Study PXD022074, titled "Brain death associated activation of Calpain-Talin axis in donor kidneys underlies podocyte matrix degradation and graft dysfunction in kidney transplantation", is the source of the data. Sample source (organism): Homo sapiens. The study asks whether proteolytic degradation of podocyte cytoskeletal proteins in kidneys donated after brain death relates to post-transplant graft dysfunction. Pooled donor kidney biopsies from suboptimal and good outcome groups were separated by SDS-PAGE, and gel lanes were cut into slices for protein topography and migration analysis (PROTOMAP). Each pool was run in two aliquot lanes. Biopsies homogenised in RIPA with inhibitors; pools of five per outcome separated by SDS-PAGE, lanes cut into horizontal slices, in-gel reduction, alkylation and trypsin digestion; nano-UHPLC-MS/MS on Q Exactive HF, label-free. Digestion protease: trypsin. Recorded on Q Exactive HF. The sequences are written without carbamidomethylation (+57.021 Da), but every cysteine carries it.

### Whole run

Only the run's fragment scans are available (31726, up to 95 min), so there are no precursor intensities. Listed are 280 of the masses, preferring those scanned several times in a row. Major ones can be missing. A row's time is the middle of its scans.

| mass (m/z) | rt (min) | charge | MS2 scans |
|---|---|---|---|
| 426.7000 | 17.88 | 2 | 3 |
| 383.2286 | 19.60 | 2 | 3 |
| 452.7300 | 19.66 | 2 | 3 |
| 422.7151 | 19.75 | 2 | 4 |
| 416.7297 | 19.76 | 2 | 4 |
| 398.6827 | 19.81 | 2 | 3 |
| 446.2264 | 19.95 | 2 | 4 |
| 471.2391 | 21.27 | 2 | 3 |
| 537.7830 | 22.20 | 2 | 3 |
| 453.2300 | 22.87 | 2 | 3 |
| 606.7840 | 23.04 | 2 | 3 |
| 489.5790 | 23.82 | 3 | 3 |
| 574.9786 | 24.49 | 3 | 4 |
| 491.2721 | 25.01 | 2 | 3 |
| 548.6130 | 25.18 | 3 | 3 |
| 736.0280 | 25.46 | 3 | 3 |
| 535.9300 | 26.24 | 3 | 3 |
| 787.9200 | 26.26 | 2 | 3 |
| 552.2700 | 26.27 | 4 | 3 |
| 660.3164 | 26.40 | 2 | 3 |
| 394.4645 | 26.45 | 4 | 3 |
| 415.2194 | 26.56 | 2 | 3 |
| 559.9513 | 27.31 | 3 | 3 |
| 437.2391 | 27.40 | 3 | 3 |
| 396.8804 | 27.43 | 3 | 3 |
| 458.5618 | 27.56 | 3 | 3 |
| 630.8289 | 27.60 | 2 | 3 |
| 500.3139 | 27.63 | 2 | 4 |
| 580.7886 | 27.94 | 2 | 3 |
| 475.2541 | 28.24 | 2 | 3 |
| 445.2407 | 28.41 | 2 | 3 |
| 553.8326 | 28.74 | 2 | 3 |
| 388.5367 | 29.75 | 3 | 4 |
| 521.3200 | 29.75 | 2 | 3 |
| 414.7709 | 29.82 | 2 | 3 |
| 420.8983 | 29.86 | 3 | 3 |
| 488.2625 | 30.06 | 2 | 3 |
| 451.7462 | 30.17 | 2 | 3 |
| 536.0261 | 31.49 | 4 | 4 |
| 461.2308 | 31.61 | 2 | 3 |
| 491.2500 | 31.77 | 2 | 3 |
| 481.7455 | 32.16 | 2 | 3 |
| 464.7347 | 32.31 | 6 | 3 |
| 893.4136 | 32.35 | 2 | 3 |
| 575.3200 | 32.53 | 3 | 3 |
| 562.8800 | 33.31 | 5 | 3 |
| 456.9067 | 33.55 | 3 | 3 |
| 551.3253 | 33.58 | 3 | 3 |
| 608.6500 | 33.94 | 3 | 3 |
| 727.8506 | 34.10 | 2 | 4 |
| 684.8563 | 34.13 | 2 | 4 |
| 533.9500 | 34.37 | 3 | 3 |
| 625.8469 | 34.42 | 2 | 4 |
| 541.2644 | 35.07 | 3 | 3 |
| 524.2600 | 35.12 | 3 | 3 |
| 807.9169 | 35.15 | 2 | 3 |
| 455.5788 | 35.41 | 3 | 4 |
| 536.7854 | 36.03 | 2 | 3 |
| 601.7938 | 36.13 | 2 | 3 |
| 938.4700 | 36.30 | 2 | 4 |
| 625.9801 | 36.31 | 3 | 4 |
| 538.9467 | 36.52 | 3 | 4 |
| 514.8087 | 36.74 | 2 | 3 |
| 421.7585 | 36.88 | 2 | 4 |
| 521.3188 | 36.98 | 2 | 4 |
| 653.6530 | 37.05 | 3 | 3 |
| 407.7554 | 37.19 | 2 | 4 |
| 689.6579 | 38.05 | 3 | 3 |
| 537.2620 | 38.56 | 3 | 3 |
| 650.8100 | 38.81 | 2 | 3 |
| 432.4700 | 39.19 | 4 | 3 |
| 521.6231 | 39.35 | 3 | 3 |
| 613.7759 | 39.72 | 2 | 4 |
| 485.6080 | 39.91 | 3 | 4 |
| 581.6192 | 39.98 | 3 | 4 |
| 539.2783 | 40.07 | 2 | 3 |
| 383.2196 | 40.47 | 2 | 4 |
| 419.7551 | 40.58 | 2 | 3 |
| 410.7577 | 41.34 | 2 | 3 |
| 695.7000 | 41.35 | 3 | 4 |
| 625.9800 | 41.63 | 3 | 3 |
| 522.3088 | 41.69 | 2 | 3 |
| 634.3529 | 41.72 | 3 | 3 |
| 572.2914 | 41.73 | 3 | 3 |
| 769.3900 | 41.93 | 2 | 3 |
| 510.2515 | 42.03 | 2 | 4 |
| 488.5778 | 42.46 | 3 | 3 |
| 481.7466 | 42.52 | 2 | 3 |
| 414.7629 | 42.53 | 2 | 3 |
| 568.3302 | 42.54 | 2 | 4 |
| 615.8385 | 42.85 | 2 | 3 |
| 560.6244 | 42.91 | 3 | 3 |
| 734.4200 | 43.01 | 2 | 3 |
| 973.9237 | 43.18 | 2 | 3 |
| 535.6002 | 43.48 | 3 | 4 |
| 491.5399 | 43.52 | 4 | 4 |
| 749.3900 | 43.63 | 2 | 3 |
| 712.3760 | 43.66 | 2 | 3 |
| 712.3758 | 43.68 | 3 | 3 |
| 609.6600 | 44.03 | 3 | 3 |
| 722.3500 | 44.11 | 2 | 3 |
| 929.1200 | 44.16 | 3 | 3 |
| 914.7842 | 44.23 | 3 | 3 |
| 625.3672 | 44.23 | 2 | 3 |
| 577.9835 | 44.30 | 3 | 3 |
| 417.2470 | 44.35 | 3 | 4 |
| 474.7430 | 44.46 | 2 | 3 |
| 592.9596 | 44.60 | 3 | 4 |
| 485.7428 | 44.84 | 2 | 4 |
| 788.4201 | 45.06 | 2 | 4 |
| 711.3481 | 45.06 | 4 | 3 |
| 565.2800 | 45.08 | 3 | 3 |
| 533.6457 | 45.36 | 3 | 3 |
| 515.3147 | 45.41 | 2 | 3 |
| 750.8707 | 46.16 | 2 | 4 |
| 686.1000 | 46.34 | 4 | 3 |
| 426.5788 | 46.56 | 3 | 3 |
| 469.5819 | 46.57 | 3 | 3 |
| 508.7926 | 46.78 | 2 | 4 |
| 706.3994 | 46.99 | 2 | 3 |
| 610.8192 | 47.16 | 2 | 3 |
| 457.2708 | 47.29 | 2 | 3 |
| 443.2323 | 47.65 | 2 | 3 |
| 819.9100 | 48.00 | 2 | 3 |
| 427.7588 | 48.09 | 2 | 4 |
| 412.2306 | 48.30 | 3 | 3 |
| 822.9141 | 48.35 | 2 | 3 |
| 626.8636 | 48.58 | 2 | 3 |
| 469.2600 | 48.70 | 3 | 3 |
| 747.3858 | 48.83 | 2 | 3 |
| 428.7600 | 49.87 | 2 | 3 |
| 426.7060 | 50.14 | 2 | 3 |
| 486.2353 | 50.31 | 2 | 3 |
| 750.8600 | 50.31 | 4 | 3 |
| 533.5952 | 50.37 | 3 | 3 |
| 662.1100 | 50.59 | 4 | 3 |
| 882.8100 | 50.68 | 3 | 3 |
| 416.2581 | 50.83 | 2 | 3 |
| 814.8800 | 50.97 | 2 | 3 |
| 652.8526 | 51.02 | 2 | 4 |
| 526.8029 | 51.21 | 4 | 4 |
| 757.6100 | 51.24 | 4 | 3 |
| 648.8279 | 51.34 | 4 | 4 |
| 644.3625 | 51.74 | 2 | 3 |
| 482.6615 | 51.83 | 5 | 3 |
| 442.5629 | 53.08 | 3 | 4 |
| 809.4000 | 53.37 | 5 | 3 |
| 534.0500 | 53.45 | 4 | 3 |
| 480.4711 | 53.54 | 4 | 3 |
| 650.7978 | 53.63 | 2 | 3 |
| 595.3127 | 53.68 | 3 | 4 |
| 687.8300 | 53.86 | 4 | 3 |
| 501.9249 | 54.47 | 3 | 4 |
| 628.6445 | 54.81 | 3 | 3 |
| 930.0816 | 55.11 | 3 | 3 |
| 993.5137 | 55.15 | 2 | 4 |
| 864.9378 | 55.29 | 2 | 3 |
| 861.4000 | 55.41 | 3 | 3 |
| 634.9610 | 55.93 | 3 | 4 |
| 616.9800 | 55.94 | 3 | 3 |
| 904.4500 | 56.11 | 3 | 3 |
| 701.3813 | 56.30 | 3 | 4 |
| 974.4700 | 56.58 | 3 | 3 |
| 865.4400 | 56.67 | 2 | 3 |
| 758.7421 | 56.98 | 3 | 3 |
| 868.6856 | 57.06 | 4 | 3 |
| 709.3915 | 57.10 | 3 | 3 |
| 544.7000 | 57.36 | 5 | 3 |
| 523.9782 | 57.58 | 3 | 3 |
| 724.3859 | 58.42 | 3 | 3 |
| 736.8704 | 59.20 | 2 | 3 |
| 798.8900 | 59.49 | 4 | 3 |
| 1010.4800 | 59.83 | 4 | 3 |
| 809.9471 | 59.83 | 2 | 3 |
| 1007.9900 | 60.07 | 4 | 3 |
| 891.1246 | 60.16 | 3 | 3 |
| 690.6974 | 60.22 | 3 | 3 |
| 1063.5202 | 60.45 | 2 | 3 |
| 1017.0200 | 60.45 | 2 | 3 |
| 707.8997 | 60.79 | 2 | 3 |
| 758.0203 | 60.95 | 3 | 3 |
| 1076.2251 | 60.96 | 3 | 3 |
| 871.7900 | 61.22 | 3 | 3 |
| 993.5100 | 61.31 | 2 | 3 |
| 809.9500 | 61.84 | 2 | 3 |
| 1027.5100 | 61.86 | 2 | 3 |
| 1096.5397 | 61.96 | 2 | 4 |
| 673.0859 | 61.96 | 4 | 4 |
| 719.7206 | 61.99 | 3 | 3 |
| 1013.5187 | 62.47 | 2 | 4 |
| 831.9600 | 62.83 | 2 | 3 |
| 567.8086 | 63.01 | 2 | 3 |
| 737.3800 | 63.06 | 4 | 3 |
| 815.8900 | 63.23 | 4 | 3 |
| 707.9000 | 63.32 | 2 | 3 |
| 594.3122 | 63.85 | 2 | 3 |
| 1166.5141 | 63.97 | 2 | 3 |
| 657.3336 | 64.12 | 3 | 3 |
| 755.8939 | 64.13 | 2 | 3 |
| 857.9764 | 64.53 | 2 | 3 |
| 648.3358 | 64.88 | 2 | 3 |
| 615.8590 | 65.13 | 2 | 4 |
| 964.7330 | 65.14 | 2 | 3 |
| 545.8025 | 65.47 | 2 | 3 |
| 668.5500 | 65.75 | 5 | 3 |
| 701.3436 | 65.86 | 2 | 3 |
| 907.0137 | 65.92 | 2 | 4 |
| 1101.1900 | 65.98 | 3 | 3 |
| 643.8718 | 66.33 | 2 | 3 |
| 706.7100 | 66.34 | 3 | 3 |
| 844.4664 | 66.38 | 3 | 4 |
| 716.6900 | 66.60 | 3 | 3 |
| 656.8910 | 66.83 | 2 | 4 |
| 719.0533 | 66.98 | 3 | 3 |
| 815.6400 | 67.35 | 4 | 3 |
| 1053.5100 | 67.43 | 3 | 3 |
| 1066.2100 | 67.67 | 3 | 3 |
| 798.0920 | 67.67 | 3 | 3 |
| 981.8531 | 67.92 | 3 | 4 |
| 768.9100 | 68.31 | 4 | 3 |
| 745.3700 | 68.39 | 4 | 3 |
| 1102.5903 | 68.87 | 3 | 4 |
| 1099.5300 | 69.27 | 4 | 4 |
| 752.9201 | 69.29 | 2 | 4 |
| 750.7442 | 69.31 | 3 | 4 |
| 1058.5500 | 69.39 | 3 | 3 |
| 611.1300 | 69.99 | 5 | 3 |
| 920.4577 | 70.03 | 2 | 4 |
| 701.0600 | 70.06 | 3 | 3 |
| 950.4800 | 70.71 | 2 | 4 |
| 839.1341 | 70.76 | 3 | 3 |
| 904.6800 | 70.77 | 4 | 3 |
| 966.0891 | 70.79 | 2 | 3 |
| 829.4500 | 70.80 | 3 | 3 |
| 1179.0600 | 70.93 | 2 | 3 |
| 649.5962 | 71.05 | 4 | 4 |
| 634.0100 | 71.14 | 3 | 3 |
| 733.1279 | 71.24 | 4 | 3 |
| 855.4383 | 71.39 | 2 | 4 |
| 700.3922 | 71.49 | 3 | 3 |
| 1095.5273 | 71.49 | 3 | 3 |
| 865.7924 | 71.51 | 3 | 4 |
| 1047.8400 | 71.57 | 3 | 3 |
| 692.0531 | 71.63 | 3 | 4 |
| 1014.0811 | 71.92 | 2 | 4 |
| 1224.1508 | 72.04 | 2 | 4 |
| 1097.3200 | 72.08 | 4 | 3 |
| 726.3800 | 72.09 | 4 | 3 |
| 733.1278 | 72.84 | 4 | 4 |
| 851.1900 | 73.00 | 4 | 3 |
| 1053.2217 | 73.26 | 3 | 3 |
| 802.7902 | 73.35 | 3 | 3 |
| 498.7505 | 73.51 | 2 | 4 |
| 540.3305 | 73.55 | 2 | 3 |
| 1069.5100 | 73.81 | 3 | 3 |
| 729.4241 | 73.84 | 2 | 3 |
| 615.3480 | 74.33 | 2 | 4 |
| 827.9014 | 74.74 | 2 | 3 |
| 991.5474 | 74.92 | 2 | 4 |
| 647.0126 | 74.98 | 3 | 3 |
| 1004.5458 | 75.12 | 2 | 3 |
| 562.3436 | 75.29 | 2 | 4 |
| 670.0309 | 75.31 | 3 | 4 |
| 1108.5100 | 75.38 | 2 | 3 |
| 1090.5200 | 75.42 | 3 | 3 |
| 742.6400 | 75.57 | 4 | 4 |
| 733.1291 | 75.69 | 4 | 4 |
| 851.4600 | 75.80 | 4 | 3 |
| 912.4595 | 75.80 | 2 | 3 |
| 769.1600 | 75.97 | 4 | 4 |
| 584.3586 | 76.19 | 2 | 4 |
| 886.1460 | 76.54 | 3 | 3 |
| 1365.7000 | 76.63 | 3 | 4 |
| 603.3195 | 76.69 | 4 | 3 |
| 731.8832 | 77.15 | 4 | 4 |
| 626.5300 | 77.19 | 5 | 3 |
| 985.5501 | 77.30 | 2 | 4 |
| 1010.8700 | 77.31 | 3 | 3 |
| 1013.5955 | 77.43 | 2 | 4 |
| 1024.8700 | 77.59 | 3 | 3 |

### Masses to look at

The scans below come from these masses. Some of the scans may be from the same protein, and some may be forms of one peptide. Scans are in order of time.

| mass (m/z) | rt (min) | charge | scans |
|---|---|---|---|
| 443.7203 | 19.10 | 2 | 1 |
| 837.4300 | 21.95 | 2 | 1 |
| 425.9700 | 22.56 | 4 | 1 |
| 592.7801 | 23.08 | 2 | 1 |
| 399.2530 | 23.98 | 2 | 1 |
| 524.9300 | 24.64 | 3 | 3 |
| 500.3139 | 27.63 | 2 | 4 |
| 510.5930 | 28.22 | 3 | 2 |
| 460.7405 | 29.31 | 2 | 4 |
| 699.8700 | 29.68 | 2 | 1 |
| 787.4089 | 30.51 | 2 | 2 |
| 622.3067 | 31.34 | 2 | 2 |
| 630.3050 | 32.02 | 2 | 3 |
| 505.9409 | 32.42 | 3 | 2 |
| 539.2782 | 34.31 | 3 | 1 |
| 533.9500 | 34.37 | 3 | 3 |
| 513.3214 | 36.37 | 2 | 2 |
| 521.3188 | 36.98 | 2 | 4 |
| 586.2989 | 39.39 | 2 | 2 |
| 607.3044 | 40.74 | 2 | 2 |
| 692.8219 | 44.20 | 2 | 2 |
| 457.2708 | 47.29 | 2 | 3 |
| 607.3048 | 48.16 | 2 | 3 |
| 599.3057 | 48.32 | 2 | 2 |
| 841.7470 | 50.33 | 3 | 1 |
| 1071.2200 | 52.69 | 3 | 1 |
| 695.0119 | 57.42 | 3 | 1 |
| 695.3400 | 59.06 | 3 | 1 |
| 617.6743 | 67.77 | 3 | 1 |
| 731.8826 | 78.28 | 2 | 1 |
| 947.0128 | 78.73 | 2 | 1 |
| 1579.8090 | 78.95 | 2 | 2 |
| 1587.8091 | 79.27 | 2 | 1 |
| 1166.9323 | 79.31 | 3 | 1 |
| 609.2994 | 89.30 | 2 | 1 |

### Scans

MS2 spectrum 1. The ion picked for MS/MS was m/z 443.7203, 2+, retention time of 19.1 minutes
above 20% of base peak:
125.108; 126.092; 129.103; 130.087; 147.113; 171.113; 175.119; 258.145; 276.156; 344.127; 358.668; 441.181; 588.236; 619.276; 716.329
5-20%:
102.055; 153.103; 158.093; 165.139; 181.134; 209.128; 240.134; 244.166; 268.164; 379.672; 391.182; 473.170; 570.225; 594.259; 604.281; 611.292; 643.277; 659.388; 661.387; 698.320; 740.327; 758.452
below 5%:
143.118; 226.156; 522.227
Matched peaks: 102.055 imm E, 129.103 y1-H2O+, 130.087 y1-NH3+, 143.118 a1+, 147.113 y1+, 171.113 b1+, 258.145 y2-H2O+, 268.164 b2+, 276.156 y2+, 344.127 PMD internal, 358.668 y6++, 391.182 y3+, 441.181 PPMD internal, 473.170 PMDE internal, 522.227 y4+, 570.225 PPMDE internal, 594.259 b5-NH3+, 611.292 b5+, 619.276 y5+, 698.320 y6-H2O+, 716.329 y6+, 740.327 b6+
Best candidate: [Acetyl]-KPPMDEK (0.90)

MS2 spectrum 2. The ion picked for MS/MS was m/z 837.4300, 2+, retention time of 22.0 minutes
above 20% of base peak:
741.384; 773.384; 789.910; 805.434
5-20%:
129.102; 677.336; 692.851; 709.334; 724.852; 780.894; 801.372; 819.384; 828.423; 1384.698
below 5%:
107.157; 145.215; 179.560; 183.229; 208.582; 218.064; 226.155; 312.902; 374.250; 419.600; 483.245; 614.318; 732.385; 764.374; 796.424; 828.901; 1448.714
Matched peaks: 129.102 y1-H2O+, 226.155 b2+, 374.250 y3+, 614.318 y5-H2O+, 692.851 y12-CH4SO++, 724.852 y12++, 741.384 y13-CH4SO++, 764.374 b13++, 773.384 y13++, 805.434 precursor-CH4SO++, 828.423 precursor-H2O++, 828.901 precursor-NH3++, 1384.698 y12-CH4SO+, 1448.714 y12+
Best candidate: KPPM[Oxidation]DEKSLEEARK (0.90)

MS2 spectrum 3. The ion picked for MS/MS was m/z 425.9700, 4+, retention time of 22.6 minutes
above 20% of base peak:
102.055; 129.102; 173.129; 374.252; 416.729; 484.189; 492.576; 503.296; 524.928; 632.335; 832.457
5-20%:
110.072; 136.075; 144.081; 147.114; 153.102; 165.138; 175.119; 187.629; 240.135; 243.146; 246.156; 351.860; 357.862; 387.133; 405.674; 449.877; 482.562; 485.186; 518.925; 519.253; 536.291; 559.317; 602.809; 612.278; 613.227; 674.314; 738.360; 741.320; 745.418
Matched peaks: no ion series assigned
Best candidate: not identified

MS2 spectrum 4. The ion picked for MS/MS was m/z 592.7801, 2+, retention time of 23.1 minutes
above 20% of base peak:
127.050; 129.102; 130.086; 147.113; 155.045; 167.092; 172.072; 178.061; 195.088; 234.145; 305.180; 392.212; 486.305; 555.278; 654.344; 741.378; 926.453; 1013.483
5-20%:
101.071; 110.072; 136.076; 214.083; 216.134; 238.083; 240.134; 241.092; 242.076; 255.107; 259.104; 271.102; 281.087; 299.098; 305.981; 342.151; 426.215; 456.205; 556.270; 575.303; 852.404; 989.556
Matched peaks: 101.071 imm Q, 129.102 y1-H2O+, 130.086 y1-NH3+, 136.076 imm Y, 147.113 y1+, 155.045 b2-NH3+, 172.072 b2+, 216.134 y2-H2O+, 234.145 y2+, 241.092 b3-H2O+, 242.076 b3-NH3+, 259.104 b3+, 299.098 b4-NH3+, 305.180 y3+, 392.212 y4+, 426.215 y8-H2O++, 555.278 y5+, 654.344 y6+, 741.378 y7+, 852.404 y8-NH3+, 926.453 y9+, 1013.483 y10+
Best candidate: GNSGQSVYSASK (0.99)

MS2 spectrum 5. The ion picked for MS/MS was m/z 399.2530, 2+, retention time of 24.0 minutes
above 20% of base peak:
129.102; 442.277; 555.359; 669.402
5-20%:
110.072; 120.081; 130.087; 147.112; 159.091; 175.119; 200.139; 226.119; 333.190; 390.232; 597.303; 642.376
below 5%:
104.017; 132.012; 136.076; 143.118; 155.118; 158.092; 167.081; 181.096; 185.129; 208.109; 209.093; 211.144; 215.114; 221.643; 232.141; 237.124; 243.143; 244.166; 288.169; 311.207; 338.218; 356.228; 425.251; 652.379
Matched peaks: 158.092 y1-NH3+, 175.119 y1+, 211.144 IP internal, 215.114 y2-NH3+, 221.643 y4++, 226.119 b2-NH3+, 232.141 y2+, 243.143 b2+, 338.218 b3-H2O+, 356.228 b3+, 425.251 y4-NH3+, 442.277 y4+, 555.359 y5+, 652.379 y6-NH3+, 669.402 y6+
Best candidate: KNIPLGR (0.99)

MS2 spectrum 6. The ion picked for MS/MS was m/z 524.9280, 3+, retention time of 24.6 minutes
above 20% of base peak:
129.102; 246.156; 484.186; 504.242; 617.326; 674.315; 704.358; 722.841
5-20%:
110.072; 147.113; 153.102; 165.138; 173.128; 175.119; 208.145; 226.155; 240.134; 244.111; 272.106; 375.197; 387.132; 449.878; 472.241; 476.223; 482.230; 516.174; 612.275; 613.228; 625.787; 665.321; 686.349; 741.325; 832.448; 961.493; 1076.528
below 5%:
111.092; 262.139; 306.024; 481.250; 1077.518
Matched peaks: no ion series assigned
Best candidate: unassigned

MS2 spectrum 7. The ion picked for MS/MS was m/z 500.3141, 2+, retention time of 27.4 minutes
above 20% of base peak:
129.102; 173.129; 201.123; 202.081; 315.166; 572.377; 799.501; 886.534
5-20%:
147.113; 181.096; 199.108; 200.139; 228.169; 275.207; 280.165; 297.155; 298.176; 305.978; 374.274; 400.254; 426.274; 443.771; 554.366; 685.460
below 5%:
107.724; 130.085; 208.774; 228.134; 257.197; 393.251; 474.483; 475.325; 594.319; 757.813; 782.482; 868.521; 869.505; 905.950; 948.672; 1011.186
Matched peaks: 129.102 y1-H2O+, 130.085 y1-NH3+, 147.113 y1+, 173.129 a2+, 181.096 PT-H2O internal, 199.108 PT internal, 200.139 NL-CO internal, 201.123 b2+, 202.081 SN internal, 228.134 NL internal, 228.169 VK internal, 257.197 y2-H2O+, 275.207 y2+, 280.165 PTV-H2O internal, 297.155 b3-H2O+, 298.176 PTV internal, 315.166 b3+, 374.274 y3+, 400.254 y7++, 426.274 PTVK internal, 443.771 y8++, 475.325 y4+, 554.366 y5-H2O+, 572.377 y5+, 685.460 y6+, 782.482 y7-NH3+, 799.501 y7+, 868.521 y8-H2O+, 869.505 y8-NH3+, 886.534 y8+
Best candidate: ISNLPTVKK (0.99)

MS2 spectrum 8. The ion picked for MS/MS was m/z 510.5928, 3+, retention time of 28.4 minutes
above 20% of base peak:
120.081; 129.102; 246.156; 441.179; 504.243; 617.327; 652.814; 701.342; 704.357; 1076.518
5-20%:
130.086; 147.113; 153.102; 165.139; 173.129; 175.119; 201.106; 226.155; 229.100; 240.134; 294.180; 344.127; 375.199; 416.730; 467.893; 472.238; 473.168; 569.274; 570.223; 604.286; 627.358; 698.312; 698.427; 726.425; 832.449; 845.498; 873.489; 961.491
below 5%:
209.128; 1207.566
Compared with scan 2, the neutral mass is about 144.09 Da lighter. Shared peaks include that scan's b2+. Moved by the same mass, divided by the ion's charge: that scan's y12++ to 652.814 (y11++ here), y13++ to 701.342 (y12++ here).
Matched peaks: 153.102 b3-H2O++, 175.119 y1+, 201.106 PM-CO internal, 209.128 b2-NH3+, 226.155 b2+, 229.100 PM internal, 246.156 y2+, 344.127 PMD internal, 375.199 y3+, 416.730 y7++, 441.179 PPMD internal, 467.893 y12+++, 473.168 PMDE internal, 504.243 y4+, 569.274 b5+, 570.223 PPMDE internal, 604.286 y10++, 617.327 y5+, 652.814 y11++, 698.312 b6+, 701.342 y12++, 704.357 y6+, 832.449 y7+, 961.491 y8+, 1076.518 y9+, 1207.566 y10+
Best candidate: KPPMDEKSLEEAR (0.99)

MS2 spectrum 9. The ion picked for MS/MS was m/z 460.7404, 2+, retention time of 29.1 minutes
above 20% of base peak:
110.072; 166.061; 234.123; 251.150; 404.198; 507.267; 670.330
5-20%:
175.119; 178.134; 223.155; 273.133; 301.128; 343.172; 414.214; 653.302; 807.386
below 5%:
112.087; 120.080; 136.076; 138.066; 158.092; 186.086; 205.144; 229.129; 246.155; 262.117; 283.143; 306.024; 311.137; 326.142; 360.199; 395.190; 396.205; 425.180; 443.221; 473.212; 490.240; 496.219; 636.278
Matched peaks: 110.072 imm H, 112.087 imm R-NH3, 120.080 imm F, 136.076 imm Y, 158.092 y1-NH3+, 175.119 y1+, 186.086 NA internal, 223.155 a2+, 229.129 y2-NH3+, 234.123 FN-CO internal, 246.155 y2+, 251.150 b2+, 262.117 FN internal, 273.133 HY-CO internal, 283.143 YF-CO internal, 301.128 HY internal, 311.137 YF internal, 343.172 y3-NH3+, 360.199 y3+, 396.205 b3-H2O+, 404.198 y6++, 414.214 b3+, 425.180 YFN internal, 490.240 y4-NH3+, 496.219 YFNA internal, 507.267 y4+, 653.302 y5-NH3+, 670.330 y5+, 807.386 y6+
Best candidate: LHYFNAR (0.99)

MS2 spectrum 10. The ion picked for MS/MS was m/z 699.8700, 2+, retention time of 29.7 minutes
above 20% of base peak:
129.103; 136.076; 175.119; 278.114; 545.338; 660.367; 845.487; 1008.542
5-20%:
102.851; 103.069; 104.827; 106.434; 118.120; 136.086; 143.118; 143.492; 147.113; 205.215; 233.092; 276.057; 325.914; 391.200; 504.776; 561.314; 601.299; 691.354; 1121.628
Matched peaks: 136.076 imm Y, 175.119 y1+, 278.114 b2+, 391.200 b3+, 504.776 y8++, 545.338 y4+, 561.314 y9++, 660.367 y5+, 691.354 precursor-NH3++, 845.487 y7+, 1008.542 y8+, 1121.628 y9+
Best candidate: YNLYGKDIKER (0.99)

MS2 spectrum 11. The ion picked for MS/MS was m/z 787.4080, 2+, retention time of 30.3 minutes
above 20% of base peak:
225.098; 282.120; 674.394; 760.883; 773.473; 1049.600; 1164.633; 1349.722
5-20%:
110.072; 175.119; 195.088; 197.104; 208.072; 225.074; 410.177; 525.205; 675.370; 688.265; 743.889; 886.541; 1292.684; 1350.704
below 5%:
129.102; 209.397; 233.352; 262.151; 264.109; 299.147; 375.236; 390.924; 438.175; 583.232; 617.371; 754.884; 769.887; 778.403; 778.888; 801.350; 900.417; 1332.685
Matched peaks: 110.072 imm H, 175.119 y1+, 195.088 HG internal, 197.104 a2+, 225.098 b2+, 262.151 y2+, 264.109 b3-H2O+, 282.120 b3+, 375.236 y3+, 410.177 b4+, 438.175 HGQD internal, 525.205 b5+, 617.371 y5+, 674.394 y6+, 675.370 y12++, 688.265 b6+, 743.889 y13++, 778.403 precursor-H2O++, 778.888 precursor-NH3++, 801.350 b7+, 886.541 y8+, 900.417 b8+, 1049.600 y9+, 1164.633 y10+, 1292.684 y11+, 1332.685 y12-NH3+, 1349.722 y12+
Best candidate: SHGQDYLVGNKLSR (0.99)

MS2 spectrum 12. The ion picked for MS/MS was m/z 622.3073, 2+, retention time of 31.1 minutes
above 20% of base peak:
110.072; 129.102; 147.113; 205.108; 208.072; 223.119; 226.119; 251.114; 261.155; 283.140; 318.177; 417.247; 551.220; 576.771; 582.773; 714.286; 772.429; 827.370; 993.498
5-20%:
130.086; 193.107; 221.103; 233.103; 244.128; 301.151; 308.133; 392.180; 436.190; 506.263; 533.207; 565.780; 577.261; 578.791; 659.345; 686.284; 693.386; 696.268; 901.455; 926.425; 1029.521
Matched peaks: 110.072 imm H, 129.102 y1-H2O+, 130.086 y1-NH3+, 147.113 y1+, 223.119 a2+, 233.103 b2-H2O+, 244.128 y2-NH3+, 251.114 b2+, 261.155 y2+, 301.151 y3-NH3+, 308.133 b3+, 318.177 y3+, 392.180 DYL internal, 417.247 y4+, 436.190 b4+, 533.207 b5-H2O+, 551.220 b5+, 565.780 y10++, 686.284 a6+, 693.386 y6+, 696.268 b6-H2O+, 714.286 b6+, 827.370 b7+, 926.425 b8+, 993.498 y9+
Best candidate: [Delta:H(2)C(2)]-SHGQDYLVGNK (0.90)

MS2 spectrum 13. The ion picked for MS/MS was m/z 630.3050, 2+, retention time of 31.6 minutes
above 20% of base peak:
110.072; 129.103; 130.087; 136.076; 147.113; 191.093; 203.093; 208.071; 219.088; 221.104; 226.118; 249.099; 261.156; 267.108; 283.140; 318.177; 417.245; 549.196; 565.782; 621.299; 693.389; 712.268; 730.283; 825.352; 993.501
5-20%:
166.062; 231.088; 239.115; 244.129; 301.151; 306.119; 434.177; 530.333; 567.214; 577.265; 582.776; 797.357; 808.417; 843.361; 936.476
Compared with scan 12, the neutral mass is about 16.00 Da heavier. Recurring here: that scan's y1+, y2+, y3+, y4+, y6+, y9+ and y10++. Shifted by that mass: that scan's b2+ to 267.108, b5+ to 567.214, b6+ to 730.283, b7+ to 843.361.
Matched peaks: 110.072 imm H, 129.103 y1-H2O+, 130.087 y1-NH3+, 136.076 imm Y, 147.113 y1+, 239.115 a2+, 244.129 y2-NH3+, 249.099 b2-H2O+, 261.156 y2+, 267.108 b2+, 301.151 y3-NH3+, 306.119 b3-H2O+, 318.177 y3+, 417.245 y4+, 434.177 b4-H2O+, 530.333 y5+, 565.782 y10++, 567.214 b5+, 621.299 precursor-H2O++, 693.389 y6+, 712.268 b6-H2O+, 730.283 b6+, 808.417 y7+, 825.352 b7-H2O+, 843.361 b7+, 936.476 y8+, 993.501 y9+
Best candidate: [Acetyl]-SHGQDYLVGNK (0.90)

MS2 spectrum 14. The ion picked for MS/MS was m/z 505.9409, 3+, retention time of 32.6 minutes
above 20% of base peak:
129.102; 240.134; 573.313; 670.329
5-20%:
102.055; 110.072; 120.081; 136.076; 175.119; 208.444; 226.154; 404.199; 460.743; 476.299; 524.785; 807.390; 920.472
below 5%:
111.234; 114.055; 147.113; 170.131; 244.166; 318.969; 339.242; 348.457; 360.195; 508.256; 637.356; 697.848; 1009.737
Relative to scan 9, the neutral mass is about 595.33 Da heavier. Shared peaks include that scan's y1+, y3+, y5+, y6+ and y6++.
Matched peaks: 102.055 imm E, 110.072 imm H, 114.055 b1+, 120.081 imm F, 136.076 imm Y, 175.119 y1+, 226.154 KP internal, 360.195 y3+, 404.199 y6++, 460.743 y7++, 476.299 PKLH internal, 524.785 y8++, 573.313 y9++, 637.356 y10++, 670.329 y5+, 807.390 y6+, 920.472 y7+
Best candidate: [Acetyl]-AEKPKLHYFNAR (0.99)

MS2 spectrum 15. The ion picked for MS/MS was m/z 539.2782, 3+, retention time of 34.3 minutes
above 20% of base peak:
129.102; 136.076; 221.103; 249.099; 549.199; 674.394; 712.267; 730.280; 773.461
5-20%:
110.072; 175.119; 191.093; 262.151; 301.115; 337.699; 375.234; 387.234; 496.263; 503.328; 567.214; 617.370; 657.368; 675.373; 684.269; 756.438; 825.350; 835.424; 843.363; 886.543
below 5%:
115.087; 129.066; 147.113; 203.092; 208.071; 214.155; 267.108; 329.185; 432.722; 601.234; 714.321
Compared with scan 11, the neutral mass is about 42.01 Da heavier. Shared peaks include that scan's y1+, y2+, y3+, y5+, y6+ and y8+. Shifted by that mass: scan 11's b2+ to 267.108, b5+ to 567.214, b6+ to 730.280, b7+ to 843.363.
Matched peaks: 110.072 imm H, 136.076 imm Y, 175.119 y1+, 249.099 b2-H2O+, 262.151 y2+, 267.108 b2+, 301.115 GQD internal, 329.185 y6-NH3++, 337.699 y6++, 375.234 y3+, 387.234 y7++, 496.263 y13+++, 503.328 y4+, 549.199 b5-H2O+, 567.214 b5+, 617.370 y5+, 657.368 y6-NH3+, 674.394 y6+, 712.267 b6-H2O+, 730.280 b6+, 756.438 y7-NH3+, 773.461 y7+, 825.350 b7-H2O+, 843.363 b7+, 886.543 y8+
Best candidate: [Acetyl]-SHGQDYLVGNKLSR (0.90)

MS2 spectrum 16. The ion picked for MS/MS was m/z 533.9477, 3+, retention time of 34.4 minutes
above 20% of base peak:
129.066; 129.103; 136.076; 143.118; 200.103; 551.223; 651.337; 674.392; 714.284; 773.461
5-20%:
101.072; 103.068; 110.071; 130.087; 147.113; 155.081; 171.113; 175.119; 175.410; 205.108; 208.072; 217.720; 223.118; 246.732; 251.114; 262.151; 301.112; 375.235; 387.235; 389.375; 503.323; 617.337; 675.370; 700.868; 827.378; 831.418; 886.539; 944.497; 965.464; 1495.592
Relative to scan 11, the neutral mass is about 26.02 Da heavier. Shared peaks include scan 11's y1+, y2+, y3+, y6+, y8+ and y12++. Shifted by that mass: scan 11's b2+ to 251.114, b5+ to 551.223, b6+ to 714.284, b7+ to 827.378.
Matched peaks: 101.072 imm Q, 110.071 imm H, 136.076 imm Y, 175.119 y1+, 223.118 a2+, 251.114 b2+, 262.151 y2+, 301.112 GQD internal, 375.235 y3+, 387.235 y7++, 503.323 y4+, 551.223 b5+, 674.392 y6+, 675.370 y12++, 714.284 b6+, 773.461 y7+, 827.378 b7+, 886.539 y8+
Best candidate: [Delta:H(2)C(2)]-SHGQDYLVGNKLSR (0.80)

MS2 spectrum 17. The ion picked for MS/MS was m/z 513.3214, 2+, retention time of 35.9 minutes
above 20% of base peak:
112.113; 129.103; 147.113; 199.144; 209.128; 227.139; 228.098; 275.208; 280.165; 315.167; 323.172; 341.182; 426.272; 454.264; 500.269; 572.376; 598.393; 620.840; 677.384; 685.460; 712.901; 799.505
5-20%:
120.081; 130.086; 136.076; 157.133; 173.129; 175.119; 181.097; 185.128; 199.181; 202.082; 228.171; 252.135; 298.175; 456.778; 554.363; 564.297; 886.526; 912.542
Matched peaks: no ion series assigned
Best candidate: no peptide assigned

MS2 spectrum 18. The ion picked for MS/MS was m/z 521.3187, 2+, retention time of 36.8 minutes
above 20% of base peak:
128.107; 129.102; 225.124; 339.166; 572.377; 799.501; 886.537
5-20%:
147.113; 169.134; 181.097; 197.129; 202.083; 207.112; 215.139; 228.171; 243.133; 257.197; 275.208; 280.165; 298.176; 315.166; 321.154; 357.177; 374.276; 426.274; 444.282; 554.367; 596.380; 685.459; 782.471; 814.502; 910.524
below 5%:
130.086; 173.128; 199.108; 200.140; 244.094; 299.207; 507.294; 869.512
Against scan 7, this peptide measures about 42.01 Da heavier. The peaks in common include scan 7's y1+, y2+, y3+, y5+, y6+, y7+ and y8+. Moved by the same mass: scan 7's b2+ to 243.133, b3+ to 357.177.
Matched peaks: 128.107 a1+, 129.102 y1-H2O+, 130.086 y1-NH3+, 147.113 y1+, 181.097 PT-H2O internal, 199.108 PT internal, 202.083 SN internal, 215.139 a2+, 225.124 b2-H2O+, 228.171 VK internal, 243.133 b2+, 257.197 y2-H2O+, 275.208 y2+, 280.165 PTV-H2O internal, 298.176 PTV internal, 315.166 SNL internal, 339.166 b3-H2O+, 357.177 b3+, 374.276 y3+, 426.274 PTVK internal, 554.367 y5-H2O+, 572.377 y5+, 685.459 y6+, 782.471 y7-NH3+, 799.501 y7+, 869.512 y8-NH3+, 886.537 y8+
Best candidate: [Acetyl]-ISNLPTVKK (0.90)

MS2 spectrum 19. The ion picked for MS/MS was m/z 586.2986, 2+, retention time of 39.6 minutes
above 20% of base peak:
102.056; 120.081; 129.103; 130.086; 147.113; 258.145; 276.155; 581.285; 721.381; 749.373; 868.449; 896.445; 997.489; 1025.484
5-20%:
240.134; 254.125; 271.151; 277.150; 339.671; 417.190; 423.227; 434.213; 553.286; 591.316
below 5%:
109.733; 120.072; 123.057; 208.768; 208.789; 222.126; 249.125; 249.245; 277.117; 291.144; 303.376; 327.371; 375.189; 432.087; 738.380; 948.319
Matched peaks: 102.056 imm E, 120.081 imm F, 129.103 y1-H2O+, 130.086 y1-NH3+, 147.113 y1+, 249.125 FE-CO internal, 254.125 b2-NH3+, 258.145 y2-H2O+, 271.151 b2+, 276.155 y2+, 277.117 FE internal, 291.144 b4++, 339.671 b5++, 375.189 b6++, 417.190 b3-NH3+, 423.227 y3+, 434.213 b3+, 553.286 a4+, 581.285 b4+, 591.316 y5+, 721.381 a6+, 738.380 y6+, 749.373 b6+, 868.449 a7+, 896.445 b7+, 997.489 a8+, 1025.484 b8+
Best candidate: NRYFPAFEK (0.99)

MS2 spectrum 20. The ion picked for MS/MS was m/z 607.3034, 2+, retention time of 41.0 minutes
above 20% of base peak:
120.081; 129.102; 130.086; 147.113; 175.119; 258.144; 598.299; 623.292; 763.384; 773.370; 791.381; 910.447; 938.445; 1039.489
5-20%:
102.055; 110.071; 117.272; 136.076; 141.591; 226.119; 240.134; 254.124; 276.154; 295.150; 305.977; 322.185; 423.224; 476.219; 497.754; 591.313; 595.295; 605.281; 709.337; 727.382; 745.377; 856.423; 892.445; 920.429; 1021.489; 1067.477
Compared with scan 19, this peptide measures about 42.01 Da heavier. Recurring here: scan 19's y1+, y2+, y3+ and y5+. Shifted by that mass: that scan's b3+ to 476.219, b4+ to 623.292, b6+ to 791.381, b7+ to 938.445, b8+ to 1067.477.
Matched peaks: 102.055 imm E, 120.081 imm F, 129.102 y1-H2O+, 130.086 y1-NH3+, 136.076 imm Y, 147.113 y1+, 258.144 y2-H2O+, 276.154 y2+, 295.150 b2-H2O+, 423.224 y3+, 476.219 b3+, 591.313 y5+, 595.295 a4+, 598.299 precursor-H2O++, 605.281 b4-H2O+, 623.292 b4+, 763.384 a6+, 773.370 b6-H2O+, 791.381 b6+, 920.429 b7-H2O+, 938.445 b7+, 1039.489 a8+, 1067.477 b8+
Best candidate: [Acetyl]-NRYFPAFEK (0.70)

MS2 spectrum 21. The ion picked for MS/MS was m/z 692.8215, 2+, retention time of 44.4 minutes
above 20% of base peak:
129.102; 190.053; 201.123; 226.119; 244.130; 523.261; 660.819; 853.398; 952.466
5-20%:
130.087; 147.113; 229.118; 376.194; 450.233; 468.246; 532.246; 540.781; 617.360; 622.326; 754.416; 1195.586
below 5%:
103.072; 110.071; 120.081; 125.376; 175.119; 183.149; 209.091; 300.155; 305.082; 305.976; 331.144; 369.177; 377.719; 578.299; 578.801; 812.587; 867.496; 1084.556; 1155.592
Matched peaks: 120.081 imm F, 175.119 y1+, 190.053 b1+, 244.130 DK internal, 305.082 b2+, 331.144 VCA internal, 369.177 b3-CH4SO+, 376.194 y4+, 468.246 b4-CH4SO+, 523.261 y5+, 532.246 b4+, 540.781 y10++, 622.326 y6+, 660.819 precursor-CH4SO++, 853.398 y8+, 952.466 y9+, 1195.586 y11+
Best candidate: [Acetyl]-M[Oxidation]DKVCAVFGGSR (0.99)
Likely interfering peptide: DLAGCIHGLSNVK (2+, m/z 692.36): 147.113 y1+, 229.118 b2+, 300.155 b3+, 617.360 y6+, 754.416 y7+, 1084.556 y10+, 1155.592 y11+

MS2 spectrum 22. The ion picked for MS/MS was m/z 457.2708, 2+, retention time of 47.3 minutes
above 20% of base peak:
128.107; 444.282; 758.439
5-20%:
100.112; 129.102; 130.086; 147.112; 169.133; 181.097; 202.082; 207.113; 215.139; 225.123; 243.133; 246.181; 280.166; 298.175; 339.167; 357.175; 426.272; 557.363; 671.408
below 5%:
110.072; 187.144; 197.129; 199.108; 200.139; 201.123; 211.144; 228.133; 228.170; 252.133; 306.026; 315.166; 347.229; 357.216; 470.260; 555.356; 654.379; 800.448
Against scan 18, this peptide measures about 128.10 Da lighter. The peaks in common include that scan's b2+, b3+ and y1+. Shifted by that mass: that scan's y3+ to 246.181 (y2+ here), y5+ to 444.282 (y4+ here), y6+ to 557.363 (y5+ here), y7+ to 671.408 (y6+ here), y8+ to 758.439 (y7+ here).
Matched peaks: 128.107 a1+, 129.102 y1-H2O+, 130.086 y1-NH3+, 147.112 y1+, 181.097 PT-H2O internal, 199.108 PT internal, 200.139 NL-CO internal, 201.123 TV internal, 202.082 SN internal, 211.144 LP internal, 215.139 a2+, 225.123 b2-H2O+, 228.133 NL internal, 228.170 y2-H2O+, 243.133 b2+, 246.181 y2+, 280.166 PTV-H2O internal, 298.175 PTV internal, 315.166 SNL internal, 339.167 b3-H2O+, 347.229 y3+, 357.175 b3+, 426.272 y4-H2O+, 444.282 y4+, 470.260 b4+, 557.363 y5+, 654.379 y6-NH3+, 671.408 y6+, 758.439 y7+
Best candidate: [Acetyl]-ISNLPTVK (0.90)

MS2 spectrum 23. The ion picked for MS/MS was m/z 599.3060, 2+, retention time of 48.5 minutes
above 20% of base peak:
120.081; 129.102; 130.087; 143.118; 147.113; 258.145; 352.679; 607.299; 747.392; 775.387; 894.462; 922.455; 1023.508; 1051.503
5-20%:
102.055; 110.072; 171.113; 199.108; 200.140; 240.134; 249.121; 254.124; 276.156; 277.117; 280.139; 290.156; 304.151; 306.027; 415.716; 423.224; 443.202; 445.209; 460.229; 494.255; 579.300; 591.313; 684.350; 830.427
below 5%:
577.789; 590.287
Compared with scan 19, the neutral mass is about 26.01 Da heavier. The peaks in common include scan 19's y1+, y2+, y3+ and y5+. Shifted by that mass, divided by the ion's charge: scan 19's b3+ to 460.229, b4+ to 607.299, b4++ to 304.151, b5++ to 352.679, b6+ to 775.387.
Matched peaks: 102.055 imm E, 120.081 imm F, 129.102 y1-H2O+, 130.087 y1-NH3+, 147.113 y1+, 249.121 FE-CO internal, 258.145 y2-H2O+, 276.156 y2+, 277.117 FE internal, 280.139 b2-NH3+, 304.151 b4++, 352.679 b5++, 423.224 y3+, 443.202 b3-NH3+, 445.209 PAFE internal, 460.229 b3+, 494.255 y4+, 579.300 a4+, 591.313 y5+, 607.299 b4+, 747.392 a6+, 775.387 b6+, 894.462 a7+, 922.455 b7+, 1023.508 a8+, 1051.503 b8+
Best candidate: [Delta:H(2)C(2)]-NRYFPAFEK (0.80)

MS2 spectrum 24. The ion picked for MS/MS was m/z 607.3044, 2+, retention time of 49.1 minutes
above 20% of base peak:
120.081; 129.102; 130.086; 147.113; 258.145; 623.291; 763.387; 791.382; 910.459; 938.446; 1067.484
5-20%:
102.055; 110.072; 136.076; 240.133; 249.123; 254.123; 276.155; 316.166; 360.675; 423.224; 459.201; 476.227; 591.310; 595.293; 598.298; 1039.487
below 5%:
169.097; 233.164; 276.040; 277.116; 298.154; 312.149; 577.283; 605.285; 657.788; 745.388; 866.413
Relative to scan 19, this peptide measures about 42.01 Da heavier. Recurring here: scan 19's y1+, y2+, y3+ and y5+. Moved by the same mass, divided by the ion's charge: that scan's b3+ to 476.227, b4+ to 623.291, b4++ to 312.149, b5++ to 360.675, b6+ to 791.382.
Matched peaks: 102.055 imm E, 120.081 imm F, 129.102 y1-H2O+, 130.086 y1-NH3+, 136.076 imm Y, 147.113 y1+, 169.097 PA internal, 249.123 FE-CO internal, 258.145 y2-H2O+, 276.155 y2+, 277.116 FE internal, 312.149 b4++, 316.166 FPA internal, 360.675 b5++, 423.224 y3+, 459.201 b3-NH3+, 476.227 b3+, 591.310 y5+, 595.293 a4+, 598.298 precursor-H2O++, 605.285 b4-H2O+, 623.291 b4+, 763.387 a6+, 791.382 b6+, 910.459 a7+, 938.446 b7+, 1067.484 b8+
Best candidate: [Acetyl]-NRYFPAFEK (0.70)

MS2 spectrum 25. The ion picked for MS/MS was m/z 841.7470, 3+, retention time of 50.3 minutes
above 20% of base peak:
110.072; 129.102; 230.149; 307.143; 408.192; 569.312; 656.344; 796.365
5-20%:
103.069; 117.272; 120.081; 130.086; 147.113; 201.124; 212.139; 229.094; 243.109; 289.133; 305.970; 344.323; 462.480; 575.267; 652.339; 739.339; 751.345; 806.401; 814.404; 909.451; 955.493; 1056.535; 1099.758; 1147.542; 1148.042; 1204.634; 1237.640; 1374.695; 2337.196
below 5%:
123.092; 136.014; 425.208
Matched peaks: 110.072 imm H, 129.102 y1-H2O+, 130.086 y1-NH3+, 147.113 y1+, 212.139 b2-H2O+, 230.149 b2+, 289.133 y2-H2O+, 307.143 y2+, 408.192 y3+, 575.267 b5+, 739.339 y6+, 751.345 b13++, 796.365 y7+, 909.451 y8+, 1147.542 y20++, 1148.042 y20++ iso1, 1237.640 y11+, 1374.695 y12+
Best candidate: TKTEDM[Oxidation]VSQLHTNLLGSMLTCK (0.99)

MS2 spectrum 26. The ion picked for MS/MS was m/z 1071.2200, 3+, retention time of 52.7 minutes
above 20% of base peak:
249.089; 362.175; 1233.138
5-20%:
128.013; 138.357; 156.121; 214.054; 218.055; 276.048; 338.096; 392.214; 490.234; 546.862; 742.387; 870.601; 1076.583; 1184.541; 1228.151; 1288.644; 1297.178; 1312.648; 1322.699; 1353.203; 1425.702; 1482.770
Matched peaks: 249.089 b2+, 362.175 b3+, 392.214 y4+, 490.234 b4+, 1184.541 y12+, 1233.138 y26++, 1297.178 y27++, 1312.648 y13+, 1482.770 y15+
Best candidate: TM[Oxidation]IQQQGGSIVNVGSIVGLKGNSGQSVYSASK selected as M+1 (0.85)

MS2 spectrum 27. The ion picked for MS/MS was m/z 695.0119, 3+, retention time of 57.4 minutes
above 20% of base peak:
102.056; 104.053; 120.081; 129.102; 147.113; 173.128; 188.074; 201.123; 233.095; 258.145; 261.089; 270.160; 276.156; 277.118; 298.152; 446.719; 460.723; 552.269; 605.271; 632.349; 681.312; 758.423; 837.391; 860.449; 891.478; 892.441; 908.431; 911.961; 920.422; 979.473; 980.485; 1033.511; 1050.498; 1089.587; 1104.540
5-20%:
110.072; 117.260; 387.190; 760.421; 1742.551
Matched peaks: 102.056 imm E, 104.053 imm M, 120.081 imm F, 129.102 y1-H2O+, 147.113 y1+, 233.095 a2+, 258.145 y2-H2O+, 261.089 b2+, 276.156 y2+, 277.118 EF internal, 387.190 y3-H2O+, 460.723 b7++, 552.269 y4+, 605.271 b5+, 681.312 y5+, 837.391 y7+, 908.431 y8+, 911.961 y16++, 920.422 b7+, 979.473 y9+, 980.485 y9+ iso1, 1033.511 b8+, 1050.498 y10+, 1104.540 b9+
Best candidate: MESTRW[Oxidation]LLAAAGVEFEEK (0.70); or M[Oxidation]ESTRWLLAAAGVEFEEK (0.25)
Positional isomers that this scan does not fully resolve.

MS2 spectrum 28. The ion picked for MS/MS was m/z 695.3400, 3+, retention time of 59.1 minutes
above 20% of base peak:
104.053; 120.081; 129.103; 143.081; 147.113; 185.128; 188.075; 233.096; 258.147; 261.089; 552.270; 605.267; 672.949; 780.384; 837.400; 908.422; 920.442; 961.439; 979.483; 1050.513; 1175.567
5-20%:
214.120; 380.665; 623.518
Matched peaks: 104.053 imm M, 120.081 imm F, 129.103 y1-H2O+, 143.081 AA internal, 147.113 y1+, 185.128 LA internal, 214.120 AAA internal, 233.096 a2+, 258.147 y2-H2O+, 261.089 b2+, 552.270 y4+, 605.267 b5+, 780.384 y6+, 837.400 y7+, 908.422 y8+, 920.442 b7+, 979.483 y9+, 1050.513 y10+, 1175.567 b10+
Best candidate: MESTRW[Oxidation]LLAAAGVEFEEK selected as M+1 (0.85); or M[Oxidation]ESTRWLLAAAGVEFEEK selected as M+1 (0.10)
Positional isomers that this scan does not fully resolve.

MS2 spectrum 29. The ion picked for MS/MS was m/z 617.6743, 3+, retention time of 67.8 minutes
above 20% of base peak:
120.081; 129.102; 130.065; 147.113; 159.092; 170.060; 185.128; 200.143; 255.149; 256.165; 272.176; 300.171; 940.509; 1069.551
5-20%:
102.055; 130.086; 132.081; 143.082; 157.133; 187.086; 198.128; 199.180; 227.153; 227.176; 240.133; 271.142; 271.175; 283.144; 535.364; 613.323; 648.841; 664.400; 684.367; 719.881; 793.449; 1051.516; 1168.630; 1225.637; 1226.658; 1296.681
Matched peaks: 102.055 imm E, 120.081 imm F, 129.102 y1-H2O+, 130.086 y1-NH3+, 143.082 AA internal, 147.113 y1+, 157.133 LA-CO internal, 159.092 imm W, 185.128 LA internal, 199.180 LL-CO internal, 227.176 LL internal, 256.165 LAA internal, 272.176 a2+, 300.171 b2+, 535.364 y4+, 613.323 y10++, 648.841 y11++, 664.400 y5+, 684.367 y12++, 719.881 y13++, 793.449 y6+, 940.509 y7+, 1069.551 y8+, 1168.630 y9+, 1225.637 y10+, 1296.681 y11+
Best candidate: WLLAAAGVEFEEKFIK (0.99)

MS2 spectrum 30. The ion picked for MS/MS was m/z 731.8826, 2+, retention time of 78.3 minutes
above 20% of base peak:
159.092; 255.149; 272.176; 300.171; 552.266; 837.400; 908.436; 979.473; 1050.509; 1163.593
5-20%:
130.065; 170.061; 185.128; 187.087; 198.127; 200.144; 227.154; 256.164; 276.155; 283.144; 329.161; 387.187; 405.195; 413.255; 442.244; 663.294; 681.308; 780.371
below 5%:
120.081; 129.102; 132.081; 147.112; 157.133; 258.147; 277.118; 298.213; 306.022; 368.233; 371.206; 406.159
Compared with scan 29, this peptide measures about 388.25 Da lighter. The peaks in common include scan 29's b2+ and y1+. Moved by the same mass: that scan's y5+ to 276.155 (y2+ here), y6+ to 405.195 (y3+ here), y7+ to 552.266 (y4+ here), y8+ to 681.308 (y5+ here), y9+ to 780.371 (y6+ here).
Matched peaks: 120.081 imm F, 129.102 y1-H2O+, 147.112 y1+, 157.133 LA-CO internal, 159.092 imm W, 185.128 LA internal, 256.164 LAA internal, 258.147 y2-H2O+, 272.176 a2+, 276.155 y2+, 277.118 EF internal, 298.213 LLA internal, 300.171 b2+, 387.187 y3-H2O+, 405.195 y3+, 406.159 EFE internal, 413.255 b3+, 552.266 y4+, 663.294 y5-H2O+, 681.308 y5+, 780.371 y6+, 837.400 y7+, 908.436 y8+, 979.473 y9+, 1050.509 y10+, 1163.593 y11+
Best candidate: WLLAAAGVEFEEK (0.99)

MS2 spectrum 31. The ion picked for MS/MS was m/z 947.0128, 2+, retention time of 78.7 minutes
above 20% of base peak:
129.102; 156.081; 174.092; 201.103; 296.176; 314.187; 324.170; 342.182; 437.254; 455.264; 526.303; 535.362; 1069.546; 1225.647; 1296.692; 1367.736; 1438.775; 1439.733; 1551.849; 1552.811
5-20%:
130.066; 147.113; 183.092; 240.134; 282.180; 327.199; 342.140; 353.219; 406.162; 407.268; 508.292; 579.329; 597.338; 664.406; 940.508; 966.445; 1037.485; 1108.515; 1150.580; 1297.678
Matched peaks: 129.102 y1-H2O+, 147.113 y1+, 201.103 a1+, 314.187 a2+, 324.170 b2-H2O+, 342.182 b2+, 406.162 EFE internal, 407.268 y3+, 437.254 b3-H2O+, 455.264 b3+, 508.292 b4-H2O+, 526.303 b4+, 535.362 y4+, 579.329 b5-H2O+, 597.338 b5+, 664.406 y5+, 940.508 y7+, 1069.546 y8+, 1225.647 y10+, 1296.692 y11+, 1367.736 y12+, 1438.775 y13+, 1551.849 y14+
Best candidate: [Acetyl]-WLLAAAGVEFEEKFIK (0.50)

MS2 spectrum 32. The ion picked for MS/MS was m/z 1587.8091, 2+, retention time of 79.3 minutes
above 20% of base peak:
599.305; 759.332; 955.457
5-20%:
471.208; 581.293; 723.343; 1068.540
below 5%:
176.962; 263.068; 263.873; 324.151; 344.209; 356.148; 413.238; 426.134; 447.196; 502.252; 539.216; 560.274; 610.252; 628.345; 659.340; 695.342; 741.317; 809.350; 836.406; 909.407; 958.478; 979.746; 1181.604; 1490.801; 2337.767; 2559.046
Matched peaks: 263.068 DM[Oxidation] internal, 413.238 b4+, 426.134 DM[Oxidation]Y internal, 502.252 y4+, 539.216 IDM[Oxidation]Y internal, 560.274 b5+, 581.293 y5-H2O+, 599.305 y5+, 659.340 b6-CH4SO+, 695.342 a6+, 723.343 b6+, 741.317 y6-H2O+, 759.332 y6+, 955.457 y8+, 1068.540 y9+, 1181.604 y10+
Best candidate: ALIDM[Oxidation]YIEGIADLGEM[Oxidation]ILLLPVCPPEEK (0.90)

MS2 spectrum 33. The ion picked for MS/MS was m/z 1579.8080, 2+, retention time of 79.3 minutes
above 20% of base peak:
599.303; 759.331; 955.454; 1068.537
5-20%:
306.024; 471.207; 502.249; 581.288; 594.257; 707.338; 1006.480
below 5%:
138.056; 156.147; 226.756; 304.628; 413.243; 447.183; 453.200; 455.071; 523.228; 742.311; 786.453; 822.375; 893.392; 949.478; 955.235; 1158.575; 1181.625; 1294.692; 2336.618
Relative to scan 32, the neutral mass is about 16.00 Da lighter. Shared peaks include that scan's b4+, y4+, y5+, y6+, y8+, y9+ and y10+. Shifted by that mass: scan 32's b6+ to 707.338.
Matched peaks: 413.243 b4+, 453.200 PPEE internal, 502.249 y4+, 581.288 y5-H2O+, 599.303 y5+, 707.338 b6+, 742.311 y6-NH3+, 759.331 y6+, 949.478 b8+, 955.454 y8+, 1006.480 b9+, 1068.537 y9+, 1181.625 y10+, 1294.692 y11+
Best candidate: ALIDMYIEGIADLGEM[Oxidation]ILLLPVCPPEEK (0.90)

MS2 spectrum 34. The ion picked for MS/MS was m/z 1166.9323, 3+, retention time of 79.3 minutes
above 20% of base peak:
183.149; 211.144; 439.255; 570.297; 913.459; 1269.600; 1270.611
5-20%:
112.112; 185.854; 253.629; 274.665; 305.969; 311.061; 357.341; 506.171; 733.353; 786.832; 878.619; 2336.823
Matched peaks: 183.149 a2+, 211.144 b2+, 439.255 b4+, 570.297 b5+, 733.353 b6+, 913.459 y8+, 1269.600 y11+, 1270.611 y11+ iso1
Best candidate: [Delta:H(2)C(2)]-ALIDMYIEGIADLGEM[Oxidation]ILLLPVCPPEEKDAK (0.40)

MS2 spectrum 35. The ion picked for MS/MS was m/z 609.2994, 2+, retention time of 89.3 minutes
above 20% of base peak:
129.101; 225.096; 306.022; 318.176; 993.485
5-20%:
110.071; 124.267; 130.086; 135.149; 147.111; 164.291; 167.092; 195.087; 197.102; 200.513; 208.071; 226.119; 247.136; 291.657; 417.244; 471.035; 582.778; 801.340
Against scan 12, the neutral mass is about 26.02 Da lighter. Recurring here: scan 12's y1+, y3+, y4+ and y9+. Shifted by that mass: scan 12's b2+ to 225.096, b7+ to 801.340.
Matched peaks: 110.071 imm H, 129.101 y1-H2O+, 130.086 y1-NH3+, 147.111 y1+, 167.092 HG-CO internal, 195.087 HG internal, 197.102 a2+, 225.096 b2+, 318.176 y3+, 417.244 y4+, 801.340 b7+, 993.485 y9+
Best candidate: SHGQDYLVGNK (0.90)

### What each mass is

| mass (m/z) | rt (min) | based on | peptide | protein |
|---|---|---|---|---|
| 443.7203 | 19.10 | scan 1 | [Acetyl]-KPPMDEK | GSTA1 (or a close relative) |
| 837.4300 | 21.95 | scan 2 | KPPM[Oxidation]DEKSLEEARK | GSTA1 (or a close relative) |
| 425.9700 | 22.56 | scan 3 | unlabelled | - |
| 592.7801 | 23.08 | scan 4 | GNSGQSVYSASK | CBR4 |
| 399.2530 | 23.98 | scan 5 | KNIPLGR | CBR4 |
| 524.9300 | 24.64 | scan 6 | unlabelled | - |
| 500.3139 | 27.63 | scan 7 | ISNLPTVKK | GSTA1 (or a close relative) |
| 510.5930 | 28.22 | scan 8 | KPPMDEKSLEEAR | GSTA1 (or a close relative) |
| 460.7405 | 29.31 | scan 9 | LHYFNAR | GSTA1 |
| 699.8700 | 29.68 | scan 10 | YNLYGKDIKER | GSTA1 (or a close relative) |
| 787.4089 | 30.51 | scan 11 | SHGQDYLVGNKLSR | GSTA1 (or a close relative) |
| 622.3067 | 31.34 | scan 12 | [Delta:H(2)C(2)]-SHGQDYLVGNK | GSTA1 (or a close relative) |
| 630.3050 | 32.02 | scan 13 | [Acetyl]-SHGQDYLVGNK | GSTA1 (or a close relative) |
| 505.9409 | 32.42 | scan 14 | [Acetyl]-AEKPKLHYFNAR | GSTA1 |
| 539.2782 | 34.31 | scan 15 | [Acetyl]-SHGQDYLVGNKLSR | GSTA1 (or a close relative) |
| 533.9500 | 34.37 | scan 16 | [Delta:H(2)C(2)]-SHGQDYLVGNKLSR (uncertain) | GSTA1 (or a close relative), if the peptide is right |
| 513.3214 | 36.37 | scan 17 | unlabelled | - |
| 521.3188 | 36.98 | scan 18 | [Acetyl]-ISNLPTVKK | GSTA1 (or a close relative) |
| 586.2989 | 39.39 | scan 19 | NRYFPAFEK | GSTA1 (or a close relative) |
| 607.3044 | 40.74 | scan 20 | [Acetyl]-NRYFPAFEK (uncertain) | GSTA1 (or a close relative), if the peptide is right |
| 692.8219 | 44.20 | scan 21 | [Acetyl]-M[Oxidation]DKVCAVFGGSR | CBR4 |
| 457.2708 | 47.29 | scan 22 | [Acetyl]-ISNLPTVK | GSTA1 (or a close relative) |
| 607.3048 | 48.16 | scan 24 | [Acetyl]-NRYFPAFEK (uncertain) | GSTA1 (or a close relative), if the peptide is right |
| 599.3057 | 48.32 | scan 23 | [Delta:H(2)C(2)]-NRYFPAFEK (uncertain) | GSTA1 (or a close relative), if the peptide is right |
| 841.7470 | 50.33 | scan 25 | TKTEDM[Oxidation]VSQLHTNLLGSMLTCK | CBR4 |
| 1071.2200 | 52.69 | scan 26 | TM[Oxidation]IQQQGGSIVNVGSIVGLKGNSGQSVYSASK selected as M+1 | CBR4 |
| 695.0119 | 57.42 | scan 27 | MESTRW[Oxidation]LLAAAGVEFEEK (site uncertain) | GSTA1 |
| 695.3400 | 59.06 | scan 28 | MESTRW[Oxidation]LLAAAGVEFEEK selected as M+1 (site uncertain) | GSTA1 |
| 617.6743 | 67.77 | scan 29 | WLLAAAGVEFEEKFIK | GSTA1 (or a close relative) |
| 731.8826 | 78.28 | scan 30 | WLLAAAGVEFEEK | GSTA1 (or a close relative) |
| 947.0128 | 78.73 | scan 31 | [Acetyl]-WLLAAAGVEFEEKFIK (only a guess) | GSTA1 (or a close relative), if the peptide is right |
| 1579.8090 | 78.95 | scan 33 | ALIDMYIEGIADLGEM[Oxidation]ILLLPVCPPEEK | GSTA1 |
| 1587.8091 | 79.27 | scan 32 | ALIDM[Oxidation]YIEGIADLGEM[Oxidation]ILLLPVCPPEEK | GSTA1 |
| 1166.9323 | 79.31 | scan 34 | [Delta:H(2)C(2)]-ALIDMYIEGIADLGEM[Oxidation]ILLLPVCPPEEKDAK (only a guess) | GSTA1, if the peptide is right |
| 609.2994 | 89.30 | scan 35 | SHGQDYLVGNK | GSTA1 (or a close relative) |

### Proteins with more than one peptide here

- Scans 1, 2, 7, 8, 9, 10, 11, 12, 13, 14, 15, 18, 19, 22, 27, 28, 29, 30, 32, 33 and 35: 15 peptides of Glutathione S-transferase A1 (GSTA1, P08263). These scans cover residues 2-13, 16-36, 79-117, 130-138, 142-155, 188-196 and 205-218 of its 222 residues. 11 of the peptides could also come from a close relative. Scans 16, 20, 23, 24, 31 and 34 may belong here too.
- Scans 4, 5, 21, 25 and 26: 5 peptides of 3-oxoacyl-[acyl-carrier-protein] reductase (CBR4, Q8N4T8). These scans cover residues 1-12, 95-116, 121-152 and 196-202 of its 237 residues.